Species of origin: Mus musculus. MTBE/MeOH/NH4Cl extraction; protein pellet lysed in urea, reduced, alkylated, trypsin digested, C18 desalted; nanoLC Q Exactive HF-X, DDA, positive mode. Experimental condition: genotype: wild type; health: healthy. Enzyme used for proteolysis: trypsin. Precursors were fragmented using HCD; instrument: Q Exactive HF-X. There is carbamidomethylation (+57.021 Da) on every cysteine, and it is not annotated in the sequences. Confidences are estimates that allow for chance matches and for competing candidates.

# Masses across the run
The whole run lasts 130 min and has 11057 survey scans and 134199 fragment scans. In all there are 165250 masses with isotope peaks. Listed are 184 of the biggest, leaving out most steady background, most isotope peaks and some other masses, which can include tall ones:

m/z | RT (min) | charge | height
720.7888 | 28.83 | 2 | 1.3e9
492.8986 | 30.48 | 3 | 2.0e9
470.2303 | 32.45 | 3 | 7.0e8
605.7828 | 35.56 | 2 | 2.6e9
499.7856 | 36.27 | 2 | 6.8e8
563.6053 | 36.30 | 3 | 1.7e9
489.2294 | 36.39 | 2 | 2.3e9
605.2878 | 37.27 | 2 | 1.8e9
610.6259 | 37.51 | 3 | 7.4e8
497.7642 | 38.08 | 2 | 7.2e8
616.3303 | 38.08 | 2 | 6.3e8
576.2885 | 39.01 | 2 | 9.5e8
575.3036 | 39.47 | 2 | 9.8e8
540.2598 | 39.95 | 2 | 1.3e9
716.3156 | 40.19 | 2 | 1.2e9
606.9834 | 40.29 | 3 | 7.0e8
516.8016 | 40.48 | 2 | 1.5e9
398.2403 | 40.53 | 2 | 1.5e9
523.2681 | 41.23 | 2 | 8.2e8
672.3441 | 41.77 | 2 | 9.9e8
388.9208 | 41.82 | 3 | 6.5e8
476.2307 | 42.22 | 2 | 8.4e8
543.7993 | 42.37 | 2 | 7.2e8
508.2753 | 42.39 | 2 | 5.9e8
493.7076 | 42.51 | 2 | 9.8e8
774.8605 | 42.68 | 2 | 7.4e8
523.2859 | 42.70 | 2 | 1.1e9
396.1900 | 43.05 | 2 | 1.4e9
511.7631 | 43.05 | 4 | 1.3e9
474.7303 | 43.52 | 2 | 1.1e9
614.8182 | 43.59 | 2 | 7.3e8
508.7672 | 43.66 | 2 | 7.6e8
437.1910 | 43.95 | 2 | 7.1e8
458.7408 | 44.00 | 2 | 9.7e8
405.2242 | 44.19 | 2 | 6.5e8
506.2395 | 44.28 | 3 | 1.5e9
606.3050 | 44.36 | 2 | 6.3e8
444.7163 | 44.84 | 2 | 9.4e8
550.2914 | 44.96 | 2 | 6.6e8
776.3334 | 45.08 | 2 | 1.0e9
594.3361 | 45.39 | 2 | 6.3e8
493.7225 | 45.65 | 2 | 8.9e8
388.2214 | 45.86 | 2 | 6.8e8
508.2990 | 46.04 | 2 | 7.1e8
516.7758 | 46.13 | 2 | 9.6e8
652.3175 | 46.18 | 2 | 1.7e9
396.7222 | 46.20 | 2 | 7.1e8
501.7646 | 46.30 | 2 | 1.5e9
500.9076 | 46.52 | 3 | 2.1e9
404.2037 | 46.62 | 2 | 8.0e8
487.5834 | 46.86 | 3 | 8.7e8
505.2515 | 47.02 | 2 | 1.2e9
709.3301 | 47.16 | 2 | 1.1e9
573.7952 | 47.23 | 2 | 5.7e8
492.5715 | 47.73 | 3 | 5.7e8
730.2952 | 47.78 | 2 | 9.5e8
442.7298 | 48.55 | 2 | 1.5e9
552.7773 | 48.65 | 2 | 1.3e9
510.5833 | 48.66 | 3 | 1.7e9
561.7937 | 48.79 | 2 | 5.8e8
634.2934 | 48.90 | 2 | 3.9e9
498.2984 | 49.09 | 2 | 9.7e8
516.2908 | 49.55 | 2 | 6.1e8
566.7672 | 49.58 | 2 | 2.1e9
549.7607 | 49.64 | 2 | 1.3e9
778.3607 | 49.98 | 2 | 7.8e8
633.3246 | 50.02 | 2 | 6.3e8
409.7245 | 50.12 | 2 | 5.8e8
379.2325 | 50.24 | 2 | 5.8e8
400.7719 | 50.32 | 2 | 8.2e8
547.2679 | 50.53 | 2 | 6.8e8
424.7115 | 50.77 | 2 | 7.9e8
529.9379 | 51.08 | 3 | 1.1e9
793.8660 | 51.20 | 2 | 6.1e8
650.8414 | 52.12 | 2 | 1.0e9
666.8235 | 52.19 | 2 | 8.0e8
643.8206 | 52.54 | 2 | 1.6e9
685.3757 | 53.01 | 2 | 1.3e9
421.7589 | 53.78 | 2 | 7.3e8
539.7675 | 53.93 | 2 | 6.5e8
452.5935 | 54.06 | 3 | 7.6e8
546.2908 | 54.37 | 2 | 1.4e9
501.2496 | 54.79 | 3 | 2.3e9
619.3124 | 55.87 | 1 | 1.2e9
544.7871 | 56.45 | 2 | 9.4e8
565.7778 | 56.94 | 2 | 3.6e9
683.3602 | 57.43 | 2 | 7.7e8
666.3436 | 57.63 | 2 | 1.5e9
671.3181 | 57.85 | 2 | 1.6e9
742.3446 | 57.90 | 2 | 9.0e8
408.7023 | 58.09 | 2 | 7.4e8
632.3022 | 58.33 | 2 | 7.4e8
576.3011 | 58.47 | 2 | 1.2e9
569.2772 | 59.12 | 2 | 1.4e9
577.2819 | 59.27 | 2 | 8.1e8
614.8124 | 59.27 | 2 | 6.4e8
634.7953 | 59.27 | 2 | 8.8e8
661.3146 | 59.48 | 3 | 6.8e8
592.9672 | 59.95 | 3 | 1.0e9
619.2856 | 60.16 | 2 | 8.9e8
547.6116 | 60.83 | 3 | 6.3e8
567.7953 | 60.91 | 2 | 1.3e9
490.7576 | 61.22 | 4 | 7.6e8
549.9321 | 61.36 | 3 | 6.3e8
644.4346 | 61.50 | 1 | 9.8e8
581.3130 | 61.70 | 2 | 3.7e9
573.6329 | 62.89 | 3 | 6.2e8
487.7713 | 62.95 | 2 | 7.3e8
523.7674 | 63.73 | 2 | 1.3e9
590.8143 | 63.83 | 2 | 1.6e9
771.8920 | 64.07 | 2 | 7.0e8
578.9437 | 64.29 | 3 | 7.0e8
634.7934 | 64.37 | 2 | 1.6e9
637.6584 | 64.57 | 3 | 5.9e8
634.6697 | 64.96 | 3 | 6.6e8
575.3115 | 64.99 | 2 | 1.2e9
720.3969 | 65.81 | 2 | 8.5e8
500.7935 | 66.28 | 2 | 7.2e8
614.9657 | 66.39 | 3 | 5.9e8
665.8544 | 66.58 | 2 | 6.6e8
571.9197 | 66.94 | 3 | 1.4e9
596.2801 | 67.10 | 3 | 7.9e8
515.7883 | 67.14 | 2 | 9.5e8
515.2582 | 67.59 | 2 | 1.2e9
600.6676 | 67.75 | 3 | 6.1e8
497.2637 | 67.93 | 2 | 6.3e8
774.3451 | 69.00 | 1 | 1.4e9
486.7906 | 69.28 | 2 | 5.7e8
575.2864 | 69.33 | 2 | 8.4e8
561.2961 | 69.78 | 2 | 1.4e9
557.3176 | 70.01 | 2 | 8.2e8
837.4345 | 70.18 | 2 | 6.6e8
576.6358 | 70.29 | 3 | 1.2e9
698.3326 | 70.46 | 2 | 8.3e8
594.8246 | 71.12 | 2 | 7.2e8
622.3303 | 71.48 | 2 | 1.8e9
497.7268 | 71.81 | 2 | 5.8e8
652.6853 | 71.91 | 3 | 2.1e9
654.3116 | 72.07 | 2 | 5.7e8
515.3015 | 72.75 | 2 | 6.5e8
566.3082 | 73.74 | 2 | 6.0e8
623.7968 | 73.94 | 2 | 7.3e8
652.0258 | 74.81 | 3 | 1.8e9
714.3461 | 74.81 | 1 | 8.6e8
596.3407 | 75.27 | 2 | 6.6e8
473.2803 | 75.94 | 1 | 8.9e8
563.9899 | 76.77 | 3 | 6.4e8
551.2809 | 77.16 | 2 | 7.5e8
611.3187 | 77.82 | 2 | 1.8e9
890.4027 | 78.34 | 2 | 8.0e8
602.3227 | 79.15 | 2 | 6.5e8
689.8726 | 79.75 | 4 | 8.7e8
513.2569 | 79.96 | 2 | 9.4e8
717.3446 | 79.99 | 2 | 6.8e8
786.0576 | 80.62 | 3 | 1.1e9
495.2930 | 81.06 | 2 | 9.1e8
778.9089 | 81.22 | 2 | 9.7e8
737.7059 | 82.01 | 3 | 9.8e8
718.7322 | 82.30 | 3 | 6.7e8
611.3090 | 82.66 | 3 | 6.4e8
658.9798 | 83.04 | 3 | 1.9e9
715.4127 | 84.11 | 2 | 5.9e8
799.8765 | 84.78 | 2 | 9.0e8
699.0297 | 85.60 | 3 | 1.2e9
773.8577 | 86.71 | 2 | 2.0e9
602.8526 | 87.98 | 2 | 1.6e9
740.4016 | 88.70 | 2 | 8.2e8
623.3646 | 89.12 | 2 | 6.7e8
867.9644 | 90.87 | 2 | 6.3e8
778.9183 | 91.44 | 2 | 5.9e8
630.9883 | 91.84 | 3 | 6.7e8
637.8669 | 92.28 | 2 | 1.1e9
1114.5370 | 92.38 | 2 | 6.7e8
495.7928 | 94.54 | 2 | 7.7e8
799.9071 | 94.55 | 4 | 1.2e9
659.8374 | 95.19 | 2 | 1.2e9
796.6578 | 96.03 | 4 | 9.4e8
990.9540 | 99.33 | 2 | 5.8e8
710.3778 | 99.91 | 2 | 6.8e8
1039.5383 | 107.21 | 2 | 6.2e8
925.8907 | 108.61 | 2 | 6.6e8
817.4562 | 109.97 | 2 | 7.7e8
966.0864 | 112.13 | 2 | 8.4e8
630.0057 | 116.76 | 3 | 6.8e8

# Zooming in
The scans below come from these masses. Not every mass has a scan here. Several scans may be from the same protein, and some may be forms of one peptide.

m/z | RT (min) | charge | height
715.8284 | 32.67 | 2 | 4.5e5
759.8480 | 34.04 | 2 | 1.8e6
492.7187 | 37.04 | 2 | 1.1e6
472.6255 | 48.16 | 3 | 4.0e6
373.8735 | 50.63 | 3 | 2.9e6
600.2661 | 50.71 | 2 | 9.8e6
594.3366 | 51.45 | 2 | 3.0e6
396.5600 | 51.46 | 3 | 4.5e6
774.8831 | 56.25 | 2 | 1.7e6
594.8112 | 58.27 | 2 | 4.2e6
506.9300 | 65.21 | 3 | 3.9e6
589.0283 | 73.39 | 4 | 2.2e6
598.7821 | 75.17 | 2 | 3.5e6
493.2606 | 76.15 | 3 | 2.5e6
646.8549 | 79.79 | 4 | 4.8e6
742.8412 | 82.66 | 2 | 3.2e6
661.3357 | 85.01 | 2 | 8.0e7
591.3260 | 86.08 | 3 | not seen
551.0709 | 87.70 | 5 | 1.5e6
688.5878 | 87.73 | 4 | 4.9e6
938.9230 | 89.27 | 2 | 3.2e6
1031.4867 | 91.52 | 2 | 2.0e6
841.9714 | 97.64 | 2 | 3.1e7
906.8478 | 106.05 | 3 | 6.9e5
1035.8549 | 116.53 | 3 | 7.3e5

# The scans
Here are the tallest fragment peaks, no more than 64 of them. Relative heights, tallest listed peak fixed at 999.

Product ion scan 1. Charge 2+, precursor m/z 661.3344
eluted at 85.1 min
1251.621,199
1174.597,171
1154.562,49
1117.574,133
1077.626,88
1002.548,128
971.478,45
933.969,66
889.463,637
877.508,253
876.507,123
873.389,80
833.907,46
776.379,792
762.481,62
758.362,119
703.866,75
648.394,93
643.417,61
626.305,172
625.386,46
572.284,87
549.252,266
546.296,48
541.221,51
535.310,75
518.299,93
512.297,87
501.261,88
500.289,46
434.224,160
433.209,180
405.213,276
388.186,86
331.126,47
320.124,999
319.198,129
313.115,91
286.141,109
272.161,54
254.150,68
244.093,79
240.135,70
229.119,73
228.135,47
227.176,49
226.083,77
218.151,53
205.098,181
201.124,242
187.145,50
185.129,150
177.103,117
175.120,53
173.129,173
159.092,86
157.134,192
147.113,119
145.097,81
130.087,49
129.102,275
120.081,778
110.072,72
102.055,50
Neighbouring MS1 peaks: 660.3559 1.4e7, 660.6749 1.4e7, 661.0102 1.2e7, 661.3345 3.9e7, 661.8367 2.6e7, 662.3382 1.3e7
Leading candidate: FGDLLNIDDTAK
Match probability: 0.99
Assigned peaks: 147.11 [y1 +K], 218.15 [y2 +A], 319.20 [y3 +T], 434.22 [y4 +D], 549.25 [y5 +D], 776.38 [y7 +NI], 889.46 [y8 +L], 1002.55 [y9 +L], 1117.57 [y10 +D], 1174.60 [y11 +G], 205.10 [b2 +FG], 320.12 [b3 +D], 433.21 [b4 +L], 546.30 [b5 +L], 129.10 [y1-H2O], 130.09 [y1-NH3], 201.12 [y2-NH3], 758.36 [y7-H2O], 177.10 [a2], 405.21 [a4], 518.30 [a5], 227.18 [internal LL], 228.14 [internal LN], 229.12 [internal DL], 286.14 [internal GDL], 120.08 [Imm-F]
Probably co-isolated: LASLSEKPPAIDWAYYR, 3+, precursor 660.68. Ions: 175.12 [y1], 185.13 [b2], 272.16 [b3], 572.28 [y4], 873.39 [y6], 1154.56 [y9], 1251.62 [y10]

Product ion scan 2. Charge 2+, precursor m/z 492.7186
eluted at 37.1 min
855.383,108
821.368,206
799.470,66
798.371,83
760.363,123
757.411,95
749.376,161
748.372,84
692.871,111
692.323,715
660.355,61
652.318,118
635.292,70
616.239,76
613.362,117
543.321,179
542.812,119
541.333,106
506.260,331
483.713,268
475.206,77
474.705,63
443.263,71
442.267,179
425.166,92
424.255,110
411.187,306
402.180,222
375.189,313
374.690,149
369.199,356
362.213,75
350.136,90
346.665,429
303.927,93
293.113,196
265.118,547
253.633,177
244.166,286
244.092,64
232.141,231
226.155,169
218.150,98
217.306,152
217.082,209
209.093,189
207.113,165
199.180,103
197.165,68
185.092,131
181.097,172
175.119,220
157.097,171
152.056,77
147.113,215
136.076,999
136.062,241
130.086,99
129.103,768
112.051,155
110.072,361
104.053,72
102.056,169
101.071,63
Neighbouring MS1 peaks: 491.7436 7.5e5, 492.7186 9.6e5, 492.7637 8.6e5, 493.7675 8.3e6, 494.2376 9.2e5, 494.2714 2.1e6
Leading candidate: YEGEHHGR
Match probability: 0.99
Assigned peaks: 175.12 [y1 +R], 232.14 [y2 +G], 369.20 [y3 +H], 506.26 [y4 +H], 253.63 [y4++], 692.32 [y6 +GE], 346.67 [y6++], 821.37 [y7 +E], 411.19 [y7++], 293.11 [b2 +YE], 350.14 [b3 +G], 616.24 [b5 +EH], 402.18 [y7-H2O++], 265.12 [a2], 483.71 [parent-H2O++], 102.06 [Imm-E], 110.07 [Imm-H], 136.08 [Imm-Y]

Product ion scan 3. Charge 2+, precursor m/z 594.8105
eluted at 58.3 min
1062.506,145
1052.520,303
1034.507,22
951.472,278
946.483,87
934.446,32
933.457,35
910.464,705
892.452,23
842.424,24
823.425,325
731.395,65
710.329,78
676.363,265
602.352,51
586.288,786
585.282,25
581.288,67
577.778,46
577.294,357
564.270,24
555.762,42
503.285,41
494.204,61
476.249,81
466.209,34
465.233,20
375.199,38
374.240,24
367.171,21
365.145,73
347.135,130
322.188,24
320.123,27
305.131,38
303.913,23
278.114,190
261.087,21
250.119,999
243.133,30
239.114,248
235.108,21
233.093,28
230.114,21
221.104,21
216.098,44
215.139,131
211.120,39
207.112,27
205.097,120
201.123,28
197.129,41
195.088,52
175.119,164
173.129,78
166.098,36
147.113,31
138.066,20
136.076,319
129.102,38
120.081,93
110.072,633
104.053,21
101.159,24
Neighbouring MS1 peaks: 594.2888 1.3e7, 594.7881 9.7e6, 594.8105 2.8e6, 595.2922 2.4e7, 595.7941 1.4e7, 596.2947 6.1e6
Leading candidate: ELSQEVENLK
Match probability: 0.99
Assigned peaks: 147.11 [y1 +K], 374.24 [y3 +NL], 503.29 [y4 +E], 602.35 [y5 +V], 731.40 [y6 +E], 946.48 [y8 +SQ], 243.13 [b2 +EL], 129.10 [y1-H2O], 842.42 [y7-NH3], 465.23 [y8-NH3++], 215.14 [a2]
Probably co-isolated: HTQLEQMFR, 2+, precursor 595.29. Ions: 175.12 [y1], 239.11 [b2], 322.19 [y2], 367.17 [b3], 581.29 [y4], 710.33 [y5], 951.47 [y7], 1052.52 [y8]

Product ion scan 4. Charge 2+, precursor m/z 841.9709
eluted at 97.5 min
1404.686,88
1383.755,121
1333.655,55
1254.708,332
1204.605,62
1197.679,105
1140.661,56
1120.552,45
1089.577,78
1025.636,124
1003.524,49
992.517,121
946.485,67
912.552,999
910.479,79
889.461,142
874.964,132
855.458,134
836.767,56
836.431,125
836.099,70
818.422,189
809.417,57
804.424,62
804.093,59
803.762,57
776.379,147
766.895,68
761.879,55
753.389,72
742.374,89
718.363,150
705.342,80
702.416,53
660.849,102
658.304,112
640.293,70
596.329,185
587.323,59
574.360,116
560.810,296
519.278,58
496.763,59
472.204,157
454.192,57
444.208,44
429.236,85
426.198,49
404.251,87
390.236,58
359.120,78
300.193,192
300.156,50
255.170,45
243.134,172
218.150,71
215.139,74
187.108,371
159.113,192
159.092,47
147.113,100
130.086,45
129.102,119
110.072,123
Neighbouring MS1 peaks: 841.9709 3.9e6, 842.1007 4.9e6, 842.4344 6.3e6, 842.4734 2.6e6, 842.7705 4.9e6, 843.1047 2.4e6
Leading candidate: SVLEGGDIPLQGLSGLK
Match probability: 0.99
Assigned peaks: 147.11 [y1 +K], 404.25 [y4 +SGL], 574.36 [y6 +GL], 702.42 [y7 +Q], 912.55 [y9 +PL], 1025.64 [y10 +I], 1140.66 [y11 +D], 1197.68 [y12 +G], 1254.71 [y13 +G], 1383.76 [y14 +E], 187.11 [b2 +SV], 300.19 [b3 +L], 429.24 [b4 +E], 658.30 [b7 +GGD], 129.10 [y1-H2O], 130.09 [y1-NH3], 640.29 [b7-H2O], 159.11 [a2], 215.14 [internal LE-CO], 243.13 [internal LE], 300.16 [internal LEG], 359.12 [internal EGGD]
Probably co-isolated: DRVLEELHKAEDSLLAADETAAK, 3+, precursor 842.10. Ions: 218.15 [y2], 390.24 [y4], 519.28 [y5], 705.34 [y7], 742.37 [b6], 776.38 [y8], 855.46 [b7], 889.46 [y9], 992.52 [b8], 1089.58 [y11], 1204.61 [y12], 1333.66 [y13], 1404.69 [y14]

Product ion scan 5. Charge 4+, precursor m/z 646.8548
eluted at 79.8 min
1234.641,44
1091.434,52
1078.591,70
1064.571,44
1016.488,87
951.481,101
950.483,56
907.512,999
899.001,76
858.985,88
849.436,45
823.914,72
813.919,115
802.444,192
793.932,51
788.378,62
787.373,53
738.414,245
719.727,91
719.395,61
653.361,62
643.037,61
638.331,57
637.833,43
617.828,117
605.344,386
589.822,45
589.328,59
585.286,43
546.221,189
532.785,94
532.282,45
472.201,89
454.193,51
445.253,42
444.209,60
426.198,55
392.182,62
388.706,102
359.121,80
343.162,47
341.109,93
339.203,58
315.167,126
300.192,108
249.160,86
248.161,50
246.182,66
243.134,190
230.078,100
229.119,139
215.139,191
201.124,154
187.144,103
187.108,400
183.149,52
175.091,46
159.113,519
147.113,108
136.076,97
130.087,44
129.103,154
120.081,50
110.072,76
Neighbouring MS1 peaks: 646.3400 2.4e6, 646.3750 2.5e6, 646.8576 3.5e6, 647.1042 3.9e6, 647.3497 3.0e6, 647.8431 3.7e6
Against scan 4, this peptide measures about 901.46 Da heavier. Shared peaks include that scan's b2, b3 and y1.
Leading candidate: SVLEGGDIPLQGLSGLKRPSSSASTK
Match probability: 0.90
Assigned peaks: 147.11 [y1 +K], 248.16 [y2 +T], 653.36 [y13++], 738.41 [y15++ +GL], 802.44 [y16++ +Q], 858.99 [y17++ +L], 907.51 [y18++ +P], 605.34 [y18+++], 643.04 [y19+++ +I], 1078.59 [y22++ +GGD], 719.40 [y22+++], 187.11 [b2 +SV], 300.19 [b3 +L], 129.10 [y1-H2O], 130.09 [y1-NH3], 793.93 [y16-NH3++], 899.00 [y18-NH3++], 159.11 [a2], 201.12 [internal LS], 215.14 [internal LE-CO], 229.12 [internal DI], 230.08 [internal GGD], 243.13 [internal LE], 315.17 [internal GLSG], 339.20 [internal PLQ], 343.16 [internal GGDI], 359.12 [internal EGGD], 719.73 [y22+++ isotope]

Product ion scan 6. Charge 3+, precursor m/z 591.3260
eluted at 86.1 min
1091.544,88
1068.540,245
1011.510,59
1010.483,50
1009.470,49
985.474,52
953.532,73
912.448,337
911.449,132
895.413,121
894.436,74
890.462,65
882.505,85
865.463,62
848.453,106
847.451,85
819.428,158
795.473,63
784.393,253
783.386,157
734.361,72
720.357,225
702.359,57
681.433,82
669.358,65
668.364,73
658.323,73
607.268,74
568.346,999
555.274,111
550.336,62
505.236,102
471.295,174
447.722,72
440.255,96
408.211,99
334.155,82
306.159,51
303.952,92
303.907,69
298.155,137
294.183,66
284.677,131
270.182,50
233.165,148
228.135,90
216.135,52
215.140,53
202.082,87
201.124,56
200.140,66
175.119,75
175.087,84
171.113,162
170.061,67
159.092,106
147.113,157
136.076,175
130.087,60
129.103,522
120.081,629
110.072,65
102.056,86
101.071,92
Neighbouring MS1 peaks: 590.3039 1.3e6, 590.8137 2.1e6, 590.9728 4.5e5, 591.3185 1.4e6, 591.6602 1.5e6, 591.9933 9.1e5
Leading candidate: SKFDELVASNLPPNLK
Match probability: 0.99
Assigned peaks: 147.11 [y1 +K], 471.30 [y4 +PNL], 568.35 [y5 +P], 284.68 [y5++], 681.43 [y6 +L], 795.47 [y7 +N], 882.51 [y8 +S], 216.14 [b2 +SK], 607.27 [b5 +FDE], 720.36 [b6 +L], 819.43 [b7 +V], 890.46 [b8 +A], 1091.54 [b10 +SN], 129.10 [y1-H2O], 130.09 [y1-NH3], 102.06 [Imm-E], 120.08 [Imm-F]
Probably co-isolated: LGVQDLFSSSK, 2+, precursor 590.81. Ions: 171.11 [b2], 270.18 [b3], 408.21 [y4], 555.27 [y5], 668.36 [y6], 783.39 [y7], 911.45 [y8]

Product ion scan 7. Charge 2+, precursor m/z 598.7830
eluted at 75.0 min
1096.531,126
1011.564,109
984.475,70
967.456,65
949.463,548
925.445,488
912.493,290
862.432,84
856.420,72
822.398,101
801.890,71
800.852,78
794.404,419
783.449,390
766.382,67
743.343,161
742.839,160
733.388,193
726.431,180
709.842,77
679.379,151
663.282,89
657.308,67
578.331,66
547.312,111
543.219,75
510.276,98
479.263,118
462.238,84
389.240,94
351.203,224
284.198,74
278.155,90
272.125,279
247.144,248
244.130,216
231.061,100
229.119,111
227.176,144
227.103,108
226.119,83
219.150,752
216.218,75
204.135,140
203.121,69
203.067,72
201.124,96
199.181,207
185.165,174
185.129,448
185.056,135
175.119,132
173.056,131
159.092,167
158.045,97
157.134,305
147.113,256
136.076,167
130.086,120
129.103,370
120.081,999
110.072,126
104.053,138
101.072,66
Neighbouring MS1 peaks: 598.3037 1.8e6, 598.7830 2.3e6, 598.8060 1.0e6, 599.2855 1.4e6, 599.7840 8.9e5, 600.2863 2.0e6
Leading candidate: N[Deamidated]GVMDTVQFGK
Match probability: 0.98
Assigned peaks: 147.11 [y1 +K], 204.14 [y2 +G], 351.20 [y3 +F], 479.26 [y4 +Q], 578.33 [y5 +V], 679.38 [y6 +T], 794.40 [y7 +D], 925.45 [y8 +M], 173.06 [b2 +N[Deamidated]G], 272.13 [b3 +V], 129.10 [y1-H2O], 130.09 [y1-NH3], 462.24 [y4-NH3], 244.13 [a3], 101.07 [Imm-Q], 104.05 [Imm-M], 120.08 [Imm-F]

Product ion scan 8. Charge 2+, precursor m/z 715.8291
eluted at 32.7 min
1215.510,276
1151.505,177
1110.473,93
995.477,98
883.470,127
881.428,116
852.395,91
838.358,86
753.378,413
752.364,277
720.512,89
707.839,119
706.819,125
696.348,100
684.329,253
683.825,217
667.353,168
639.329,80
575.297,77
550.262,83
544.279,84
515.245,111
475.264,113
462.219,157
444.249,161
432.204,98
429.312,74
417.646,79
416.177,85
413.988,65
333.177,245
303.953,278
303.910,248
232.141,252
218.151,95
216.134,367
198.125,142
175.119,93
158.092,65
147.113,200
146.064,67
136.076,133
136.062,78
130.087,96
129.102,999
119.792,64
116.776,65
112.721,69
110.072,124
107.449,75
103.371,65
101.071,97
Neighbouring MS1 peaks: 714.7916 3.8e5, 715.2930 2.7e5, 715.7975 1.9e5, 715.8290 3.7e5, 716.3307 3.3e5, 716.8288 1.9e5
Leading candidate: SKSEM[Oxidation]NYIEGEK
Match probability: 0.99
Assigned peaks: 147.11 [y1 +K], 333.18 [y3 +GE], 462.22 [y4 +E], 575.30 [y5 +I], 852.40 [y7 +NY], 1215.51 [y10 +SEM[Oxidation]], 216.13 [b2 +SK], 432.20 [b4 +SE], 129.10 [y1-H2O], 130.09 [y1-NH3], 1110.47 [y9-H2O], 198.13 [b2-H2O], 515.25 [b5-CH4SO], 683.83 [parent-CH4SO++], 706.82 [parent-H2O++], 136.08 [Imm-Y], 684.33 [parent-CH4SO++ isotope]

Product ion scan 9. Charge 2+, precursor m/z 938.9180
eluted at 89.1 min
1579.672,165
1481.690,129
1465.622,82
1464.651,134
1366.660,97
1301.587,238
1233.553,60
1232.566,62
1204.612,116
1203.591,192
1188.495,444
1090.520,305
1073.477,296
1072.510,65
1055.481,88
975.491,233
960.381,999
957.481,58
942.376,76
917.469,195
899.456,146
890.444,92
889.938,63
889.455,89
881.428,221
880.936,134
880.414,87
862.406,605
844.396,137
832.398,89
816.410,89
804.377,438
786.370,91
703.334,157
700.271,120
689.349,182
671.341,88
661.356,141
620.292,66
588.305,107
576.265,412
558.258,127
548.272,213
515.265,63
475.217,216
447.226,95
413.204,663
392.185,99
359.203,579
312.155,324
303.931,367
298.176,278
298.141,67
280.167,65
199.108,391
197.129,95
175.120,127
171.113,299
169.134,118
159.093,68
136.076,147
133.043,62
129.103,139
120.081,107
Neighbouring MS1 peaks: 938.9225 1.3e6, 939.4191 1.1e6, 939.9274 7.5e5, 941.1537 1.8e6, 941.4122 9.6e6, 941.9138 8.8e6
Leading candidate: TPVDYIDLPYSSS[Phospho]PSR
Match probability: 0.85
Not ruled out: TPVDYIDLPYSS[Phospho]SPSR, 0.10
Assigned peaks (top candidate): 175.12 [y1 +R], 359.20 [y3 +PS], 700.27 [y6 +SSS[Phospho]], 960.38 [y8 +PY], 1073.48 [y9 +L], 1188.50 [y10 +D], 1301.59 [y11 +I], 1464.65 [y12 +Y], 1579.67 [y13 +D], 199.11 [b2 +TP], 298.18 [b3 +V], 413.20 [b4 +D], 576.27 [b5 +Y], 689.35 [b6 +I], 804.38 [b7 +D], 917.47 [b8 +L], 515.27 [y5-H3PO4], 862.41 [y8-H3PO4], 942.38 [y8-H2O], 975.49 [y9-H3PO4], 1090.52 [y10-H3PO4], 1203.59 [y11-H3PO4], 1366.66 [y12-H3PO4], 1481.69 [y13-H3PO4], 280.17 [b3-H2O], 558.26 [b5-H2O], 671.34 [b6-H2O], 786.37 [b7-H2O], 899.46 [b8-H2O], 171.11 [a2], 548.27 [a5], 661.36 [a6], 889.94 [parent-H3PO4++], 169.13 [internal PV-CO], 197.13 [internal PV], 312.16 [internal PVD], 392.19 [internal DYI], 475.22 [internal PVDY], 588.31 [internal PVDYI], 703.33 [internal PVDYID], 136.08 [Imm-Y], 890.44 [parent-H3PO4++ isotope]

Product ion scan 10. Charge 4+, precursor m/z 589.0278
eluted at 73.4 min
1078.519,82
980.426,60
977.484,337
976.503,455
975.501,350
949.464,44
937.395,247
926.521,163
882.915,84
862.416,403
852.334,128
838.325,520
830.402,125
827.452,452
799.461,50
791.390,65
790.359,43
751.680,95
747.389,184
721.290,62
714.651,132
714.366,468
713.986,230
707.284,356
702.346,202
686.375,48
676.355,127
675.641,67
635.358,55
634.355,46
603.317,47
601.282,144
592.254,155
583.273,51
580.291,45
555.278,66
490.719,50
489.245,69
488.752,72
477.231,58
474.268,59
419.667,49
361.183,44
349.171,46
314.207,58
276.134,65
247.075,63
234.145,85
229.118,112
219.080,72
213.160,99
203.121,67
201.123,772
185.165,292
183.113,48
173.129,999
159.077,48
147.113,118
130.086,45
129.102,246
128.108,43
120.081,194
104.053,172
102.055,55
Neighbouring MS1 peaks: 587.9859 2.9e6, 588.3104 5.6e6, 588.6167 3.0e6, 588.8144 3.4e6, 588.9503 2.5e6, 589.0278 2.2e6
Leading candidate: VLDMEGKDEELIKMEEQCR picked at isotope +1
Match probability: 0.90
Assigned peaks: 592.25 [y4], 721.29 [y5 +E], 852.33 [y6 +M], 980.43 [y7 +K], 490.72 [y7++], 790.36 [y12++], 882.92 [y14++ +GK], 675.64 [y16+++ +ME], 713.99 [y17+++ +D], 751.68 [y18+++ +L], 213.16 [b2 +VL], 185.17 [a2], 102.06 [Imm-E], 104.05 [Imm-M]

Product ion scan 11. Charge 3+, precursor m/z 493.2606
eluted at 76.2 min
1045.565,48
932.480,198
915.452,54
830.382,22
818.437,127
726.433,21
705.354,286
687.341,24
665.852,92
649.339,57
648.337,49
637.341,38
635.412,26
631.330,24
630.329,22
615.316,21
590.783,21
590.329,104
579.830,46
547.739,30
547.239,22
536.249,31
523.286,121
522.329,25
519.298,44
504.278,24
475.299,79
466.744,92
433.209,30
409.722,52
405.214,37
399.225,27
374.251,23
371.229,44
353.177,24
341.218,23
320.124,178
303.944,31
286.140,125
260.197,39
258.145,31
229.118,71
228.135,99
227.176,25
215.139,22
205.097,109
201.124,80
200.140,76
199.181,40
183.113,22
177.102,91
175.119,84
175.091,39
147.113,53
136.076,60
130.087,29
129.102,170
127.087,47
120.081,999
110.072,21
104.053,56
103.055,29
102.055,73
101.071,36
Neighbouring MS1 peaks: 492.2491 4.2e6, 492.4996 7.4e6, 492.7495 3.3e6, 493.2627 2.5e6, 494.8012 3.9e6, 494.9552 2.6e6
Against scan 1, the neutral mass is about 156.11 Da heavier. Recurring here: scan 1's b2, b3 and b4. Moved by the same mass: scan 1's y2 to 374.25 (y3 here), y3 to 475.30 (y4 here), y4 to 590.33 (y5 here), y5 to 705.35 (y6 here), y7 to 932.48 (y8 here).
Leading candidate: FGDLLNIDDTAKR
Match probability: 0.99
Assigned peaks: 175.12 [y1 +R], 374.25 [y3 +AK], 475.30 [y4 +T], 590.33 [y5 +D], 705.35 [y6 +D], 353.18 [y6++], 818.44 [y7 +I], 409.72 [y7++], 932.48 [y8 +N], 466.74 [y8++], 1045.57 [y9 +L], 523.29 [y9++], 579.83 [y10++ +L], 637.34 [y11++ +D], 665.85 [y12++ +G], 205.10 [b2 +FG], 320.12 [b3 +D], 433.21 [b4 +L], 687.34 [y6-H2O], 915.45 [y8-NH3], 177.10 [a2], 405.21 [a4], 199.18 [internal LL-CO], 200.14 [internal AK], 201.12 [internal DL-CO], 227.18 [internal LL], 228.14 [internal LN], 229.12 [internal DL], 286.14 [internal GDL], 341.22 [internal LLN], 399.23 [internal GDLL], 120.08 [Imm-F]

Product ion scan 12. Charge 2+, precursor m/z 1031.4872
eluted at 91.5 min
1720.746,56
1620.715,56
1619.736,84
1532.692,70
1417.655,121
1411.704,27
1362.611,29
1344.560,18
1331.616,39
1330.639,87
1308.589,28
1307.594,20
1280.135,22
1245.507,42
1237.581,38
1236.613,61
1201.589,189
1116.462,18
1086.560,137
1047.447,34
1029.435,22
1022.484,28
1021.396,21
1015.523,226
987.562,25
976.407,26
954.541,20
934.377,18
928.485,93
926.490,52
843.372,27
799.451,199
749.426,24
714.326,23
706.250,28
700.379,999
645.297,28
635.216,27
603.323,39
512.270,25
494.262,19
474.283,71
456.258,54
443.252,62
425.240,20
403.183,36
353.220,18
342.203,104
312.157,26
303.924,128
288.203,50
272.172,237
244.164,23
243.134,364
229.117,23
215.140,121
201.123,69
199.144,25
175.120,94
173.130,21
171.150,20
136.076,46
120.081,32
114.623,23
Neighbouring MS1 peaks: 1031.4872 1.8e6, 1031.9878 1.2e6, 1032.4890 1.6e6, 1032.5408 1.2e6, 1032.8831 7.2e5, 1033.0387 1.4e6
Leading candidate: LEVTSDSEDASEVPEWLR
Match probability: 0.99
Assigned peaks: 175.12 [y1 +R], 288.20 [y2 +L], 474.28 [y3 +W], 603.32 [y4 +E], 700.38 [y5 +P], 799.45 [y6 +V], 928.49 [y7 +E], 1015.52 [y8 +S], 1086.56 [y9 +A], 1201.59 [y10 +D], 1330.64 [y11 +E], 1417.66 [y12 +S], 1532.69 [y13 +D], 1619.74 [y14 +S], 1720.75 [y15 +T], 243.13 [b2 +LE], 342.20 [b3 +V], 443.25 [b4 +T], 976.41 [b9], 1047.45 [b10 +A], 1362.61 [b13 +SEV], 425.24 [b4-H2O], 512.27 [b5-H2O], 714.33 [b7-H2O], 843.37 [b8-H2O], 1029.44 [b10-H2O], 1116.46 [b11-H2O], 1245.51 [b12-H2O], 215.14 [a2], 1022.48 [parent-H2O++], 173.13 [internal VT-CO], 201.12 [internal VT], 229.12 [internal EV], 403.18 [internal VTSD]

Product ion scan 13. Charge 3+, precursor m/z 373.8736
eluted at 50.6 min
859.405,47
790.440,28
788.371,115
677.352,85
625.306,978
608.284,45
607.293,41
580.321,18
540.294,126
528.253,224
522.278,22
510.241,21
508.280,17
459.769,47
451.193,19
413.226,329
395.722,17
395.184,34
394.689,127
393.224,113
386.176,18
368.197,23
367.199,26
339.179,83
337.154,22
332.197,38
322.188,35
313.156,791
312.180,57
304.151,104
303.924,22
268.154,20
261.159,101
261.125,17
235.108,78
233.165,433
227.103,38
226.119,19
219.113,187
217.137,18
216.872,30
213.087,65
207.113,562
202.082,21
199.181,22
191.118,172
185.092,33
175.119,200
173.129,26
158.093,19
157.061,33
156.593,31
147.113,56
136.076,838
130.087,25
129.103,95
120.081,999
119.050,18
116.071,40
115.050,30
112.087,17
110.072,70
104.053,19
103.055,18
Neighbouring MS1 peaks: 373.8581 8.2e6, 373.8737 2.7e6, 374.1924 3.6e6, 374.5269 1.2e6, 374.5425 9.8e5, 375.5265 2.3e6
Leading candidate: SNKLHFAFR
Match probability: 0.99
Assigned peaks: 175.12 [y1 +R], 322.19 [y2 +F], 393.22 [y3 +A], 540.29 [y4 +F], 677.35 [y5 +H], 339.18 [y5++], 790.44 [y6 +L], 395.72 [y6++], 459.77 [y7++ +K], 202.08 [b2 +SN], 580.32 [b5 +KLH], 158.09 [y1-NH3], 508.28 [y8-NH3++], 368.20 [parent-NH3+++], 110.07 [Imm-H], 112.09 [Imm-R-NH3], 120.08 [Imm-F]
Probably co-isolated: LFAYPDTHR, 3+, precursor 373.86. Ions: 261.16 [b2], 312.18 [y2], 332.20 [b3], 413.23 [y3], 528.25 [y4], 625.31 [y5], 788.37 [y6], 859.41 [y7]

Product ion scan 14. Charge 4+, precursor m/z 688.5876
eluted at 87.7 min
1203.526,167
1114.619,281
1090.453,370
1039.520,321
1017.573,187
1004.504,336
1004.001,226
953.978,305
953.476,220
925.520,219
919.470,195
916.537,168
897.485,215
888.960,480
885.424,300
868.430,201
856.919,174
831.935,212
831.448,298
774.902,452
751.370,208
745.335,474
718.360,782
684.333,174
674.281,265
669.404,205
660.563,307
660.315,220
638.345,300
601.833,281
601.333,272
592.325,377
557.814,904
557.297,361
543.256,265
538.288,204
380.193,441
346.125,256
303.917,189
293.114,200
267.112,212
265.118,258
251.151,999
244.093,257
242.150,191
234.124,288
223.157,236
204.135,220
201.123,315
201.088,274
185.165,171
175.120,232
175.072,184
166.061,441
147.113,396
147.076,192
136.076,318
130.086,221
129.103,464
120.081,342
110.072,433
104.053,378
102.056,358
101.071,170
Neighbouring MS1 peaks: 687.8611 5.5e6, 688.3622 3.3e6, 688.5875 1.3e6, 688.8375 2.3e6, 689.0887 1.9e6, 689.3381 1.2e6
Leading candidate: IHEYMATEDLICHLQGDHSLLQK
Match probability: 0.99
Assigned peaks: 147.11 [y1 +K], 897.49 [y8], 638.35 [y11++ +HLQ], 718.36 [y12++ +C], 774.90 [y13++ +I], 831.45 [y14++ +L], 888.96 [y15++ +D], 953.48 [y16++ +E], 1004.00 [y17++ +T], 1039.52 [y18++ +A], 660.32 [y22++++], 251.15 [b2 +IH], 380.19 [b3 +E], 543.26 [b4 +Y], 745.34 [b6 +MA], 1090.45 [b9 +TED], 1203.53 [b10 +L], 129.10 [y1-H2O], 130.09 [y1-NH3], 223.16 [a2], 684.33 [parent-NH3++++], 201.12 [internal SL], 242.15 [internal LQ], 265.12 [internal EY-CO], 267.11 [internal HE], 293.11 [internal EY], 346.13 [internal TED], 101.07 [Imm-Q], 102.06 [Imm-E], 104.05 [Imm-M], 110.07 [Imm-H], 136.08 [Imm-Y], 660.56 [y22++++ isotope], 953.98 [y16++ isotope], 1004.50 [y17++ isotope]

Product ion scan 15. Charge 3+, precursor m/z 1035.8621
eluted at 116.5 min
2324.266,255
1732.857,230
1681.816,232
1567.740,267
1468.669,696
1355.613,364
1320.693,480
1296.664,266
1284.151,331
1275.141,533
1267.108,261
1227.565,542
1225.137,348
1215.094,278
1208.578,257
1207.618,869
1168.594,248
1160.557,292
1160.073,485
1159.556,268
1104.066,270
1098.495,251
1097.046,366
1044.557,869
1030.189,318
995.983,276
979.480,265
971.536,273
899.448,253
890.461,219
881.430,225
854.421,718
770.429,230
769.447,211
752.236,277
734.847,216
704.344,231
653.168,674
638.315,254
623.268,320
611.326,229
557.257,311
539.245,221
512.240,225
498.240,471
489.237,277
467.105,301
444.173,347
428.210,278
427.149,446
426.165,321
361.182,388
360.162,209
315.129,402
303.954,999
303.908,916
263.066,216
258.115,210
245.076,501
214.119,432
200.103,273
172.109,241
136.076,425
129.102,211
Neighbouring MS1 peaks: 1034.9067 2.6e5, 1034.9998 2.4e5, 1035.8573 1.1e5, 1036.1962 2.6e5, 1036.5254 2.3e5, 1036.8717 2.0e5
Leading candidate: QADEITLQQADIVLVLQEEDGWLHGER
Match probability: 0.90
Assigned peaks: 361.18 [y3 +GER], 498.24 [y4 +H], 611.33 [y5 +L], 854.42 [y7 +GW], 1098.50 [y9 +ED], 1355.61 [y11 +QE], 1468.67 [y12 +L], 734.85 [y12++], 1567.74 [y13 +V], 890.46 [y15++ +VL], 1104.07 [y19++], 1275.14 [y22++ +TLQ], 200.10 [b2 +QA], 315.13 [b3 +D], 444.17 [b4 +E], 557.26 [b5 +I], 899.45 [b8 +TLQ], 995.98 [y17-NH3++], 1159.56 [y20-NH3++], 426.17 [b4-H2O], 427.15 [b4-NH3], 539.25 [b5-H2O], 881.43 [b8-H2O], 172.11 [a2], 1030.19 [parent-NH3+++], 428.21 [internal QADI]

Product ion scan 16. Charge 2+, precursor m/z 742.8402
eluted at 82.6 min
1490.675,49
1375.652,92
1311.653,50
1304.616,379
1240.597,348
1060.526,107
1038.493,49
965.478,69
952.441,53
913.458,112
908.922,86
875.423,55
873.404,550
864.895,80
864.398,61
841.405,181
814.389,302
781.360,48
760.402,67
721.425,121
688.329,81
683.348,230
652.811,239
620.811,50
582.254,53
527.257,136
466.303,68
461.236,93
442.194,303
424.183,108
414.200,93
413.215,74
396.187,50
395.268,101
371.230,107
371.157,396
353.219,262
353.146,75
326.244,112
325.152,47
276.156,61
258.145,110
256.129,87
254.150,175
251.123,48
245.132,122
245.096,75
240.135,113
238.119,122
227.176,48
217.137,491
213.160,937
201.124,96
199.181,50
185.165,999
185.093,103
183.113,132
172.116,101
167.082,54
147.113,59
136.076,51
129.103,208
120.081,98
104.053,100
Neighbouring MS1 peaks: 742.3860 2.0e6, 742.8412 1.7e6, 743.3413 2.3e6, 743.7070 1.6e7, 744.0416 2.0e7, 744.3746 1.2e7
Leading candidate: MLSDYDWINAEK
Match probability: 0.90
Assigned peaks: 147.11 [y1 +K], 276.16 [y2 +E], 461.24 [y4 +NA], 760.40 [y6 +WI], 875.42 [y7 +D], 1038.49 [y8 +Y], 245.13 [b2 +ML], 129.10 [y1-H2O], 258.15 [y2-H2O], 217.14 [a2], 104.05 [Imm-M], 136.08 [Imm-Y]

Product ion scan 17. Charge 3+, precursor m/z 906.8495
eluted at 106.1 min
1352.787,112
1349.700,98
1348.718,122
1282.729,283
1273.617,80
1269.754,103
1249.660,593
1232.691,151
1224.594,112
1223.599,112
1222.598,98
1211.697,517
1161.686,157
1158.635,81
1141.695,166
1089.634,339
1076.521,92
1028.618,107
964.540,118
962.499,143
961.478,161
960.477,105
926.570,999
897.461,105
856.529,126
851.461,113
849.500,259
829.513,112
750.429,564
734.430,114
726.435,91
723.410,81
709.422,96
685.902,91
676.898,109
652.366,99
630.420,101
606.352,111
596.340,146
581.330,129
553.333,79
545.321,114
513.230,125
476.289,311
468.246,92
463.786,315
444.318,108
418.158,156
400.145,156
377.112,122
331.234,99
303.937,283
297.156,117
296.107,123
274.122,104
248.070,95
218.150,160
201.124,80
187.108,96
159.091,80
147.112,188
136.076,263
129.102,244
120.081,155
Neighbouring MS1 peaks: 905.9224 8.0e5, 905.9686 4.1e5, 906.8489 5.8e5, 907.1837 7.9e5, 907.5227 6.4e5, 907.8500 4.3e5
Leading candidate: KIAYPLGLATLGATVCYPAQSVIIAK
Match probability: 0.99
Assigned peaks: 147.11 [y1 +K], 218.15 [y2 +A], 331.23 [y3 +I], 444.32 [y4 +I], 630.42 [y6 +SV], 829.51 [y8 +AQ], 926.57 [y9 +P], 463.79 [y9++], 1089.63 [y10 +Y], 545.32 [y10++], 1249.66 [y11 +C], 1348.72 [y12 +V], 476.29 [b4], 856.53 [b8], 1028.62 [b10 +AT], 1141.70 [b11 +L], 1269.75 [b13 +GA], 685.90 [b14++ +T], 129.10 [y1-H2O], 201.12 [y2-NH3], 1352.79 [b14-H2O], 676.90 [b14-H2O++], 726.44 [b15-H2O++], 187.11 [internal SV], 297.16 [internal PAQ], 553.33 [internal PLGLAT], 596.34 [internal PAQSVI], 136.08 [Imm-Y]

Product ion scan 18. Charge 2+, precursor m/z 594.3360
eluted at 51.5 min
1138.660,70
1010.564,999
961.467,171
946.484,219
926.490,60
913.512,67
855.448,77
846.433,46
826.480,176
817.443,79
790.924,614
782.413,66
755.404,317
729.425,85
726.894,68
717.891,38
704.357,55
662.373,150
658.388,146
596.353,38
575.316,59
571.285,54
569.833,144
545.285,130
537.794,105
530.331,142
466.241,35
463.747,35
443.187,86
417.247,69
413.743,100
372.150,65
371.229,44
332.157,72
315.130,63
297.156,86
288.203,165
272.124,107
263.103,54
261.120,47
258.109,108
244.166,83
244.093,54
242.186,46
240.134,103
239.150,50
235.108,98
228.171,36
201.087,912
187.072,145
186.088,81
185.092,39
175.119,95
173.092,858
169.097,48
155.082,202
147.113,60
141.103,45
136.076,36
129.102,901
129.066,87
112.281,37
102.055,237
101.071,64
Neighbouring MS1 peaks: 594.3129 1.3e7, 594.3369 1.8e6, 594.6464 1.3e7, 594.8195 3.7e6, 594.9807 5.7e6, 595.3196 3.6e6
Leading candidate: IKELEAIESR
Match probability: 0.90
Assigned peaks: 175.12 [y1 +R], 575.32 [y5], 704.36 [y6 +E], 817.44 [y7 +L], 946.48 [y8 +E], 537.79 [y9++ +K], 242.19 [b2 +IK], 371.23 [b3 +E], 102.06 [Imm-E]
Probably co-isolated: AEAGEGQKPSPAQLELR, 3+, precursor 594.31. Ions: 201.09 [b2], 272.12 [b3], 288.20 [y2], 417.25 [y3], 530.33 [y4], 658.39 [y5], 729.43 [y6], 826.48 [y7], 913.51 [y8], 1010.56 [y9], 1138.66 [y10]

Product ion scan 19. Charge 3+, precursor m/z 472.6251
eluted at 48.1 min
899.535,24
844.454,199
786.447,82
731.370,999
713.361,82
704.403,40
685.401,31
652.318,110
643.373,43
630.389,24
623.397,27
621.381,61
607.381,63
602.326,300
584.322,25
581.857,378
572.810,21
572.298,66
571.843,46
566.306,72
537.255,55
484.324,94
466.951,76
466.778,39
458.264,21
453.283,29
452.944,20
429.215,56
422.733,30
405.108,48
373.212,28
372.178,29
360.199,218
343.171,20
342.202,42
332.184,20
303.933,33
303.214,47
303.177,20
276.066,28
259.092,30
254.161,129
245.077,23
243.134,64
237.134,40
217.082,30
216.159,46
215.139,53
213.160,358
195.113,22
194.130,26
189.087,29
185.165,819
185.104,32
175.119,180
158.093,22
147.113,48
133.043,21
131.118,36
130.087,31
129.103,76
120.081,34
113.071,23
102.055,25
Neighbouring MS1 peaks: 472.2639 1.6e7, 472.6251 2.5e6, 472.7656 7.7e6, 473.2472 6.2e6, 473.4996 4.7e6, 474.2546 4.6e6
Leading candidate: PRPASGPIRPIVR
Match probability: 0.99
Assigned peaks: 175.12 [y1 +R], 484.32 [y4 +PIV], 581.86 [y11++], 254.16 [b2 +PR], 566.31 [b6], 332.18 [b7++ +P], 466.78 [b9++ +IR], 571.84 [b11++ +PI], 621.38 [b12++ +V], 158.09 [y1-NH3], 623.40 [y5-NH3], 237.13 [b2-NH3], 458.26 [b9-NH3++], 466.95 [parent-NH3+++]

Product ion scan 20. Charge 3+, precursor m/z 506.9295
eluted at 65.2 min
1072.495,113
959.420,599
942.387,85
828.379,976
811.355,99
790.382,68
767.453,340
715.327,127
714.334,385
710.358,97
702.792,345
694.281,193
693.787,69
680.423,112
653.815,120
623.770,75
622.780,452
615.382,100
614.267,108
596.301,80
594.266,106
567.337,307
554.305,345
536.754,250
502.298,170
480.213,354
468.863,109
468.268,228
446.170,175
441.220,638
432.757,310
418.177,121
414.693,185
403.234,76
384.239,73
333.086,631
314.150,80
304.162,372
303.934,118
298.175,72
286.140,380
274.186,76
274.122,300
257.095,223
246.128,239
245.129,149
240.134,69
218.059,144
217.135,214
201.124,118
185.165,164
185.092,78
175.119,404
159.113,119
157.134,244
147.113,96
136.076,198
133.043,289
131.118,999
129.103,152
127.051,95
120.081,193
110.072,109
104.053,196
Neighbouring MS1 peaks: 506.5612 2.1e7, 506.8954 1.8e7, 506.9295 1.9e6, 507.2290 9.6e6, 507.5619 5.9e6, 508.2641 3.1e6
Leading candidate: VLDMEGKDEELIK
Match probability: 0.90
Assigned peaks: 147.11 [y1 +K], 596.30 [y10++], 653.82 [y11++ +D], 710.36 [y12++ +L], 129.10 [y1-H2O], 441.22 [b4-H2O], 185.17 [a2], 104.05 [Imm-M]
Probably co-isolated: LCGDLMNCLHER, 3+, precursor 506.56. Ions: 175.12 [y1], 274.12 [b2], 304.16 [y2], 446.17 [b4], 554.31 [y4], 714.33 [y5], 828.38 [y6], 959.42 [y7], 1072.50 [y8]

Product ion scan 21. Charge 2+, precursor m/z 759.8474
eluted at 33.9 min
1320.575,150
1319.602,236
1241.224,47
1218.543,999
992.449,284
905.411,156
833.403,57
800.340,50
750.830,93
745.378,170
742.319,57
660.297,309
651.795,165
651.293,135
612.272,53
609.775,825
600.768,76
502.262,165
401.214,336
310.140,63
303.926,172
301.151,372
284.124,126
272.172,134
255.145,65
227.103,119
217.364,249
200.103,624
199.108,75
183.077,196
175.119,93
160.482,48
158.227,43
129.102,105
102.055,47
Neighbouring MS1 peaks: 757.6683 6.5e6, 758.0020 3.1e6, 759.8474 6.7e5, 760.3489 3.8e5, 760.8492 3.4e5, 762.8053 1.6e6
Leading candidate: AQTPESCGSVTPER
Match probability: 0.98
Assigned peaks: 175.12 [y1 +R], 401.21 [y3 +PE], 502.26 [y4 +T], 745.38 [y7 +GSV], 905.41 [y8 +C], 992.45 [y9 +S], 1218.54 [y11 +PE], 609.78 [y11++], 1319.60 [y12 +T], 660.30 [y12++], 200.10 [b2 +AQ], 301.15 [b3 +T], 600.77 [y11-H2O++], 651.29 [y12-H2O++], 183.08 [b2-NH3], 284.12 [b3-NH3], 199.11 [internal TP], 227.10 [internal PE], 102.06 [Imm-E], 651.80 [y12-H2O++ isotope]

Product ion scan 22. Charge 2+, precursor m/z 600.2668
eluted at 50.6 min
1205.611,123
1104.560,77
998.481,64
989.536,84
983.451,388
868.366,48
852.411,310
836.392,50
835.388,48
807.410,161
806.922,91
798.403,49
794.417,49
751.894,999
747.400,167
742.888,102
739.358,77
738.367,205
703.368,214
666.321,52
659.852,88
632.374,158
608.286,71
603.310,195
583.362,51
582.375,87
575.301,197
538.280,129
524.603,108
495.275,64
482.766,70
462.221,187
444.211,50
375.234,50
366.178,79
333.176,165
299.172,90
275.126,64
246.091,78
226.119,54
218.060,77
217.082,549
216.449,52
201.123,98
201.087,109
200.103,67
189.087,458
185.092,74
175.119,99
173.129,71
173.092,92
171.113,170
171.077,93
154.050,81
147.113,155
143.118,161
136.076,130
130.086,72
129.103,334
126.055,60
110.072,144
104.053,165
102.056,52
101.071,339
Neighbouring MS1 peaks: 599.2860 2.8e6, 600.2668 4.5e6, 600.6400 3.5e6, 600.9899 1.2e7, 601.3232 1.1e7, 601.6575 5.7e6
Compared with scan 8, this peptide measures about 231.12 Da lighter. Shared peaks include scan 8's y1, y3, y4, y5 and y7.
Leading candidate: SEMNYIEGEK
Match probability: 0.99
Assigned peaks: 147.11 [y1 +K], 333.18 [y3 +GE], 462.22 [y4 +E], 575.30 [y5 +I], 738.37 [y6 +Y], 852.41 [y7 +N], 983.45 [y8 +M], 217.08 [b2 +SE], 129.10 [y1-H2O], 130.09 [y1-NH3], 444.21 [y4-H2O], 835.39 [y7-NH3], 189.09 [a2], 102.06 [Imm-E], 104.05 [Imm-M], 136.08 [Imm-Y], 836.39 [y7-NH3 isotope]
Probably co-isolated: VAQPSITDNKDGTVTVR, 3+, precursor 600.99. Ions: 171.11 [b2], 175.12 [y1], 299.17 [b3], 375.23 [y3], 632.37 [y6], 747.40 [y7], 989.54 [y9], 1104.56 [y10], 1205.61 [y11]

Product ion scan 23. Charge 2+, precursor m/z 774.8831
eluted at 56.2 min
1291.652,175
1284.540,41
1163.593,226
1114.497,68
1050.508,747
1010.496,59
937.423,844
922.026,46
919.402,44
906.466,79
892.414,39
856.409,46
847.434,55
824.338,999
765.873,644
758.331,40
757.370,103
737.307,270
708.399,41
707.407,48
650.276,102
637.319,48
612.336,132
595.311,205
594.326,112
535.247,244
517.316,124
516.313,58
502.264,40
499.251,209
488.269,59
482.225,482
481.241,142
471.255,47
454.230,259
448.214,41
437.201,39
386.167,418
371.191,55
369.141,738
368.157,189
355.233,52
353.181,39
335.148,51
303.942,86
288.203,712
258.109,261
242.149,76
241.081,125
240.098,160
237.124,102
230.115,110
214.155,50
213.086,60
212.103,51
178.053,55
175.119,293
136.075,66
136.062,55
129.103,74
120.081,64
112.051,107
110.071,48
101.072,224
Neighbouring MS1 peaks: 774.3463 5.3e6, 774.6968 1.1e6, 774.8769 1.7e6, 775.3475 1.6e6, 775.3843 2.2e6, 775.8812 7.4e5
Leading candidate: QEQILLSSDSASDR
Match probability: 0.99
Assigned peaks: 175.12 [y1 +R], 448.21 [y4 +ASD], 535.25 [y5 +S], 650.28 [y6 +D], 737.31 [y7 +S], 824.34 [y8 +S], 937.42 [y9 +L], 1050.51 [y10 +L], 1163.59 [y11 +I], 1291.65 [y12 +Q], 258.11 [b2 +QE], 386.17 [b3 +Q], 499.25 [b4 +I], 612.34 [b5 +L], 637.32 [y12-H2O++], 240.10 [b2-H2O], 241.08 [b2-NH3], 368.16 [b3-H2O], 369.14 [b3-NH3], 481.24 [b4-H2O], 482.23 [b4-NH3], 594.33 [b5-H2O], 595.31 [b5-NH3], 707.41 [b6-H2O], 708.40 [b6-NH3], 101.07 [a1], 230.12 [a2], 471.26 [a4], 765.87 [parent-H2O++], 214.16 [internal QI-CO], 242.15 [internal QI], 353.18 [internal EQI-H2O], 355.23 [internal QIL], 371.19 [internal EQI]

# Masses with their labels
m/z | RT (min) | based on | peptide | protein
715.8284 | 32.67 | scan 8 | SKSEM[Oxidation]NYIEGEK | Sorbs1
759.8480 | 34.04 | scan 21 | AQTPESCGSVTPER | Filip1l
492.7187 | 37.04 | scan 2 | YEGEHHGR | Sorbs1 (or a close relative)
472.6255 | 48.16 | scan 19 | PRPASGPIRPIVR | Rpl13
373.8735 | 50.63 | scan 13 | SNKLHFAFR | Chp1
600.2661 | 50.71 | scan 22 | SEMNYIEGEK | Sorbs1
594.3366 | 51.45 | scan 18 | IKELEAIESR | Filip1l
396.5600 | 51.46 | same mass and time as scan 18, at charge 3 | IKELEAIESR | Filip1l
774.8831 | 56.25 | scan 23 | QEQILLSSDSASDR | Arhgef16
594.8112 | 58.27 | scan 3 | ELSQEVENLK | Filip1l
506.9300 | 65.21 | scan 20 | VLDMEGKDEELIK | Filip1l
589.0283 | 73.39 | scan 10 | VLDMEGKDEELIKMEEQCR picked at isotope +1 | Filip1l
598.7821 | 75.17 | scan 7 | N[Deamidated]GVMDTVQFGK | Apool
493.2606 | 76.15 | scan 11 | FGDLLNIDDTAKR | Sorbs1
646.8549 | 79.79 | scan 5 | SVLEGGDIPLQGLSGLKRPSSSASTK | Sorbs1
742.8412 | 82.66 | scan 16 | MLSDYDWINAEK | Smc2
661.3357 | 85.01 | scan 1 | FGDLLNIDDTAK | Sorbs1
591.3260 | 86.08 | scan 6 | SKFDELVASNLPPNLK | Mrpl50
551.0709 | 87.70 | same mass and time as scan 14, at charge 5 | IHEYMATEDLICHLQGDHSLLQK | Filip1l
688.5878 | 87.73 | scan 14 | IHEYMATEDLICHLQGDHSLLQK | Filip1l
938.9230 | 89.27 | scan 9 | TPVDYIDLPYSSS[Phospho]PSR (site uncertain) | Sorbs1
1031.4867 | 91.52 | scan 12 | LEVTSDSEDASEVPEWLR | Kif13b
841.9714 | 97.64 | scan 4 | SVLEGGDIPLQGLSGLK | Sorbs1
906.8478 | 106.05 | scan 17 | KIAYPLGLATLGATVCYPAQSVIIAK | Apool
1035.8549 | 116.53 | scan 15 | QADEITLQQADIVLVLQEEDGWLHGER | Arhgef16

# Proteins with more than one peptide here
- Scans 1, 2, 4, 5, 8, 9, 11 and 22: 8 peptides of Sorbin and SH3 domain-containing protein 1 (Sorbs1, Q62417). These scans cover residues 268-279, 451-476, 1033-1045, 1087-1094 and 1189-1204 of its 1290 residues. 1 of the peptides could also come from a close relative.
- Scans 3, 10, 14, 18, 20 and 21: 6 peptides of Filamin A-interacting protein 1-like (Filip1l, Q6P6L0). These scans cover residues 377-395, 467-476, 625-634, 724-746 and 982-995 of its 1131 residues.
- Scans 7 and 17: 2 peptides of MICOS complex subunit Mic27 (Apool, Q78IK4). These scans cover residues 88-98 and 137-162 of its 265 residues.
- Scans 15 and 23: 2 peptides of Rho guanine nucleotide exchange factor 16 (Arhgef16, Q3U5C8). These scans cover residues 599-612 and 648-674 of its 713 residues.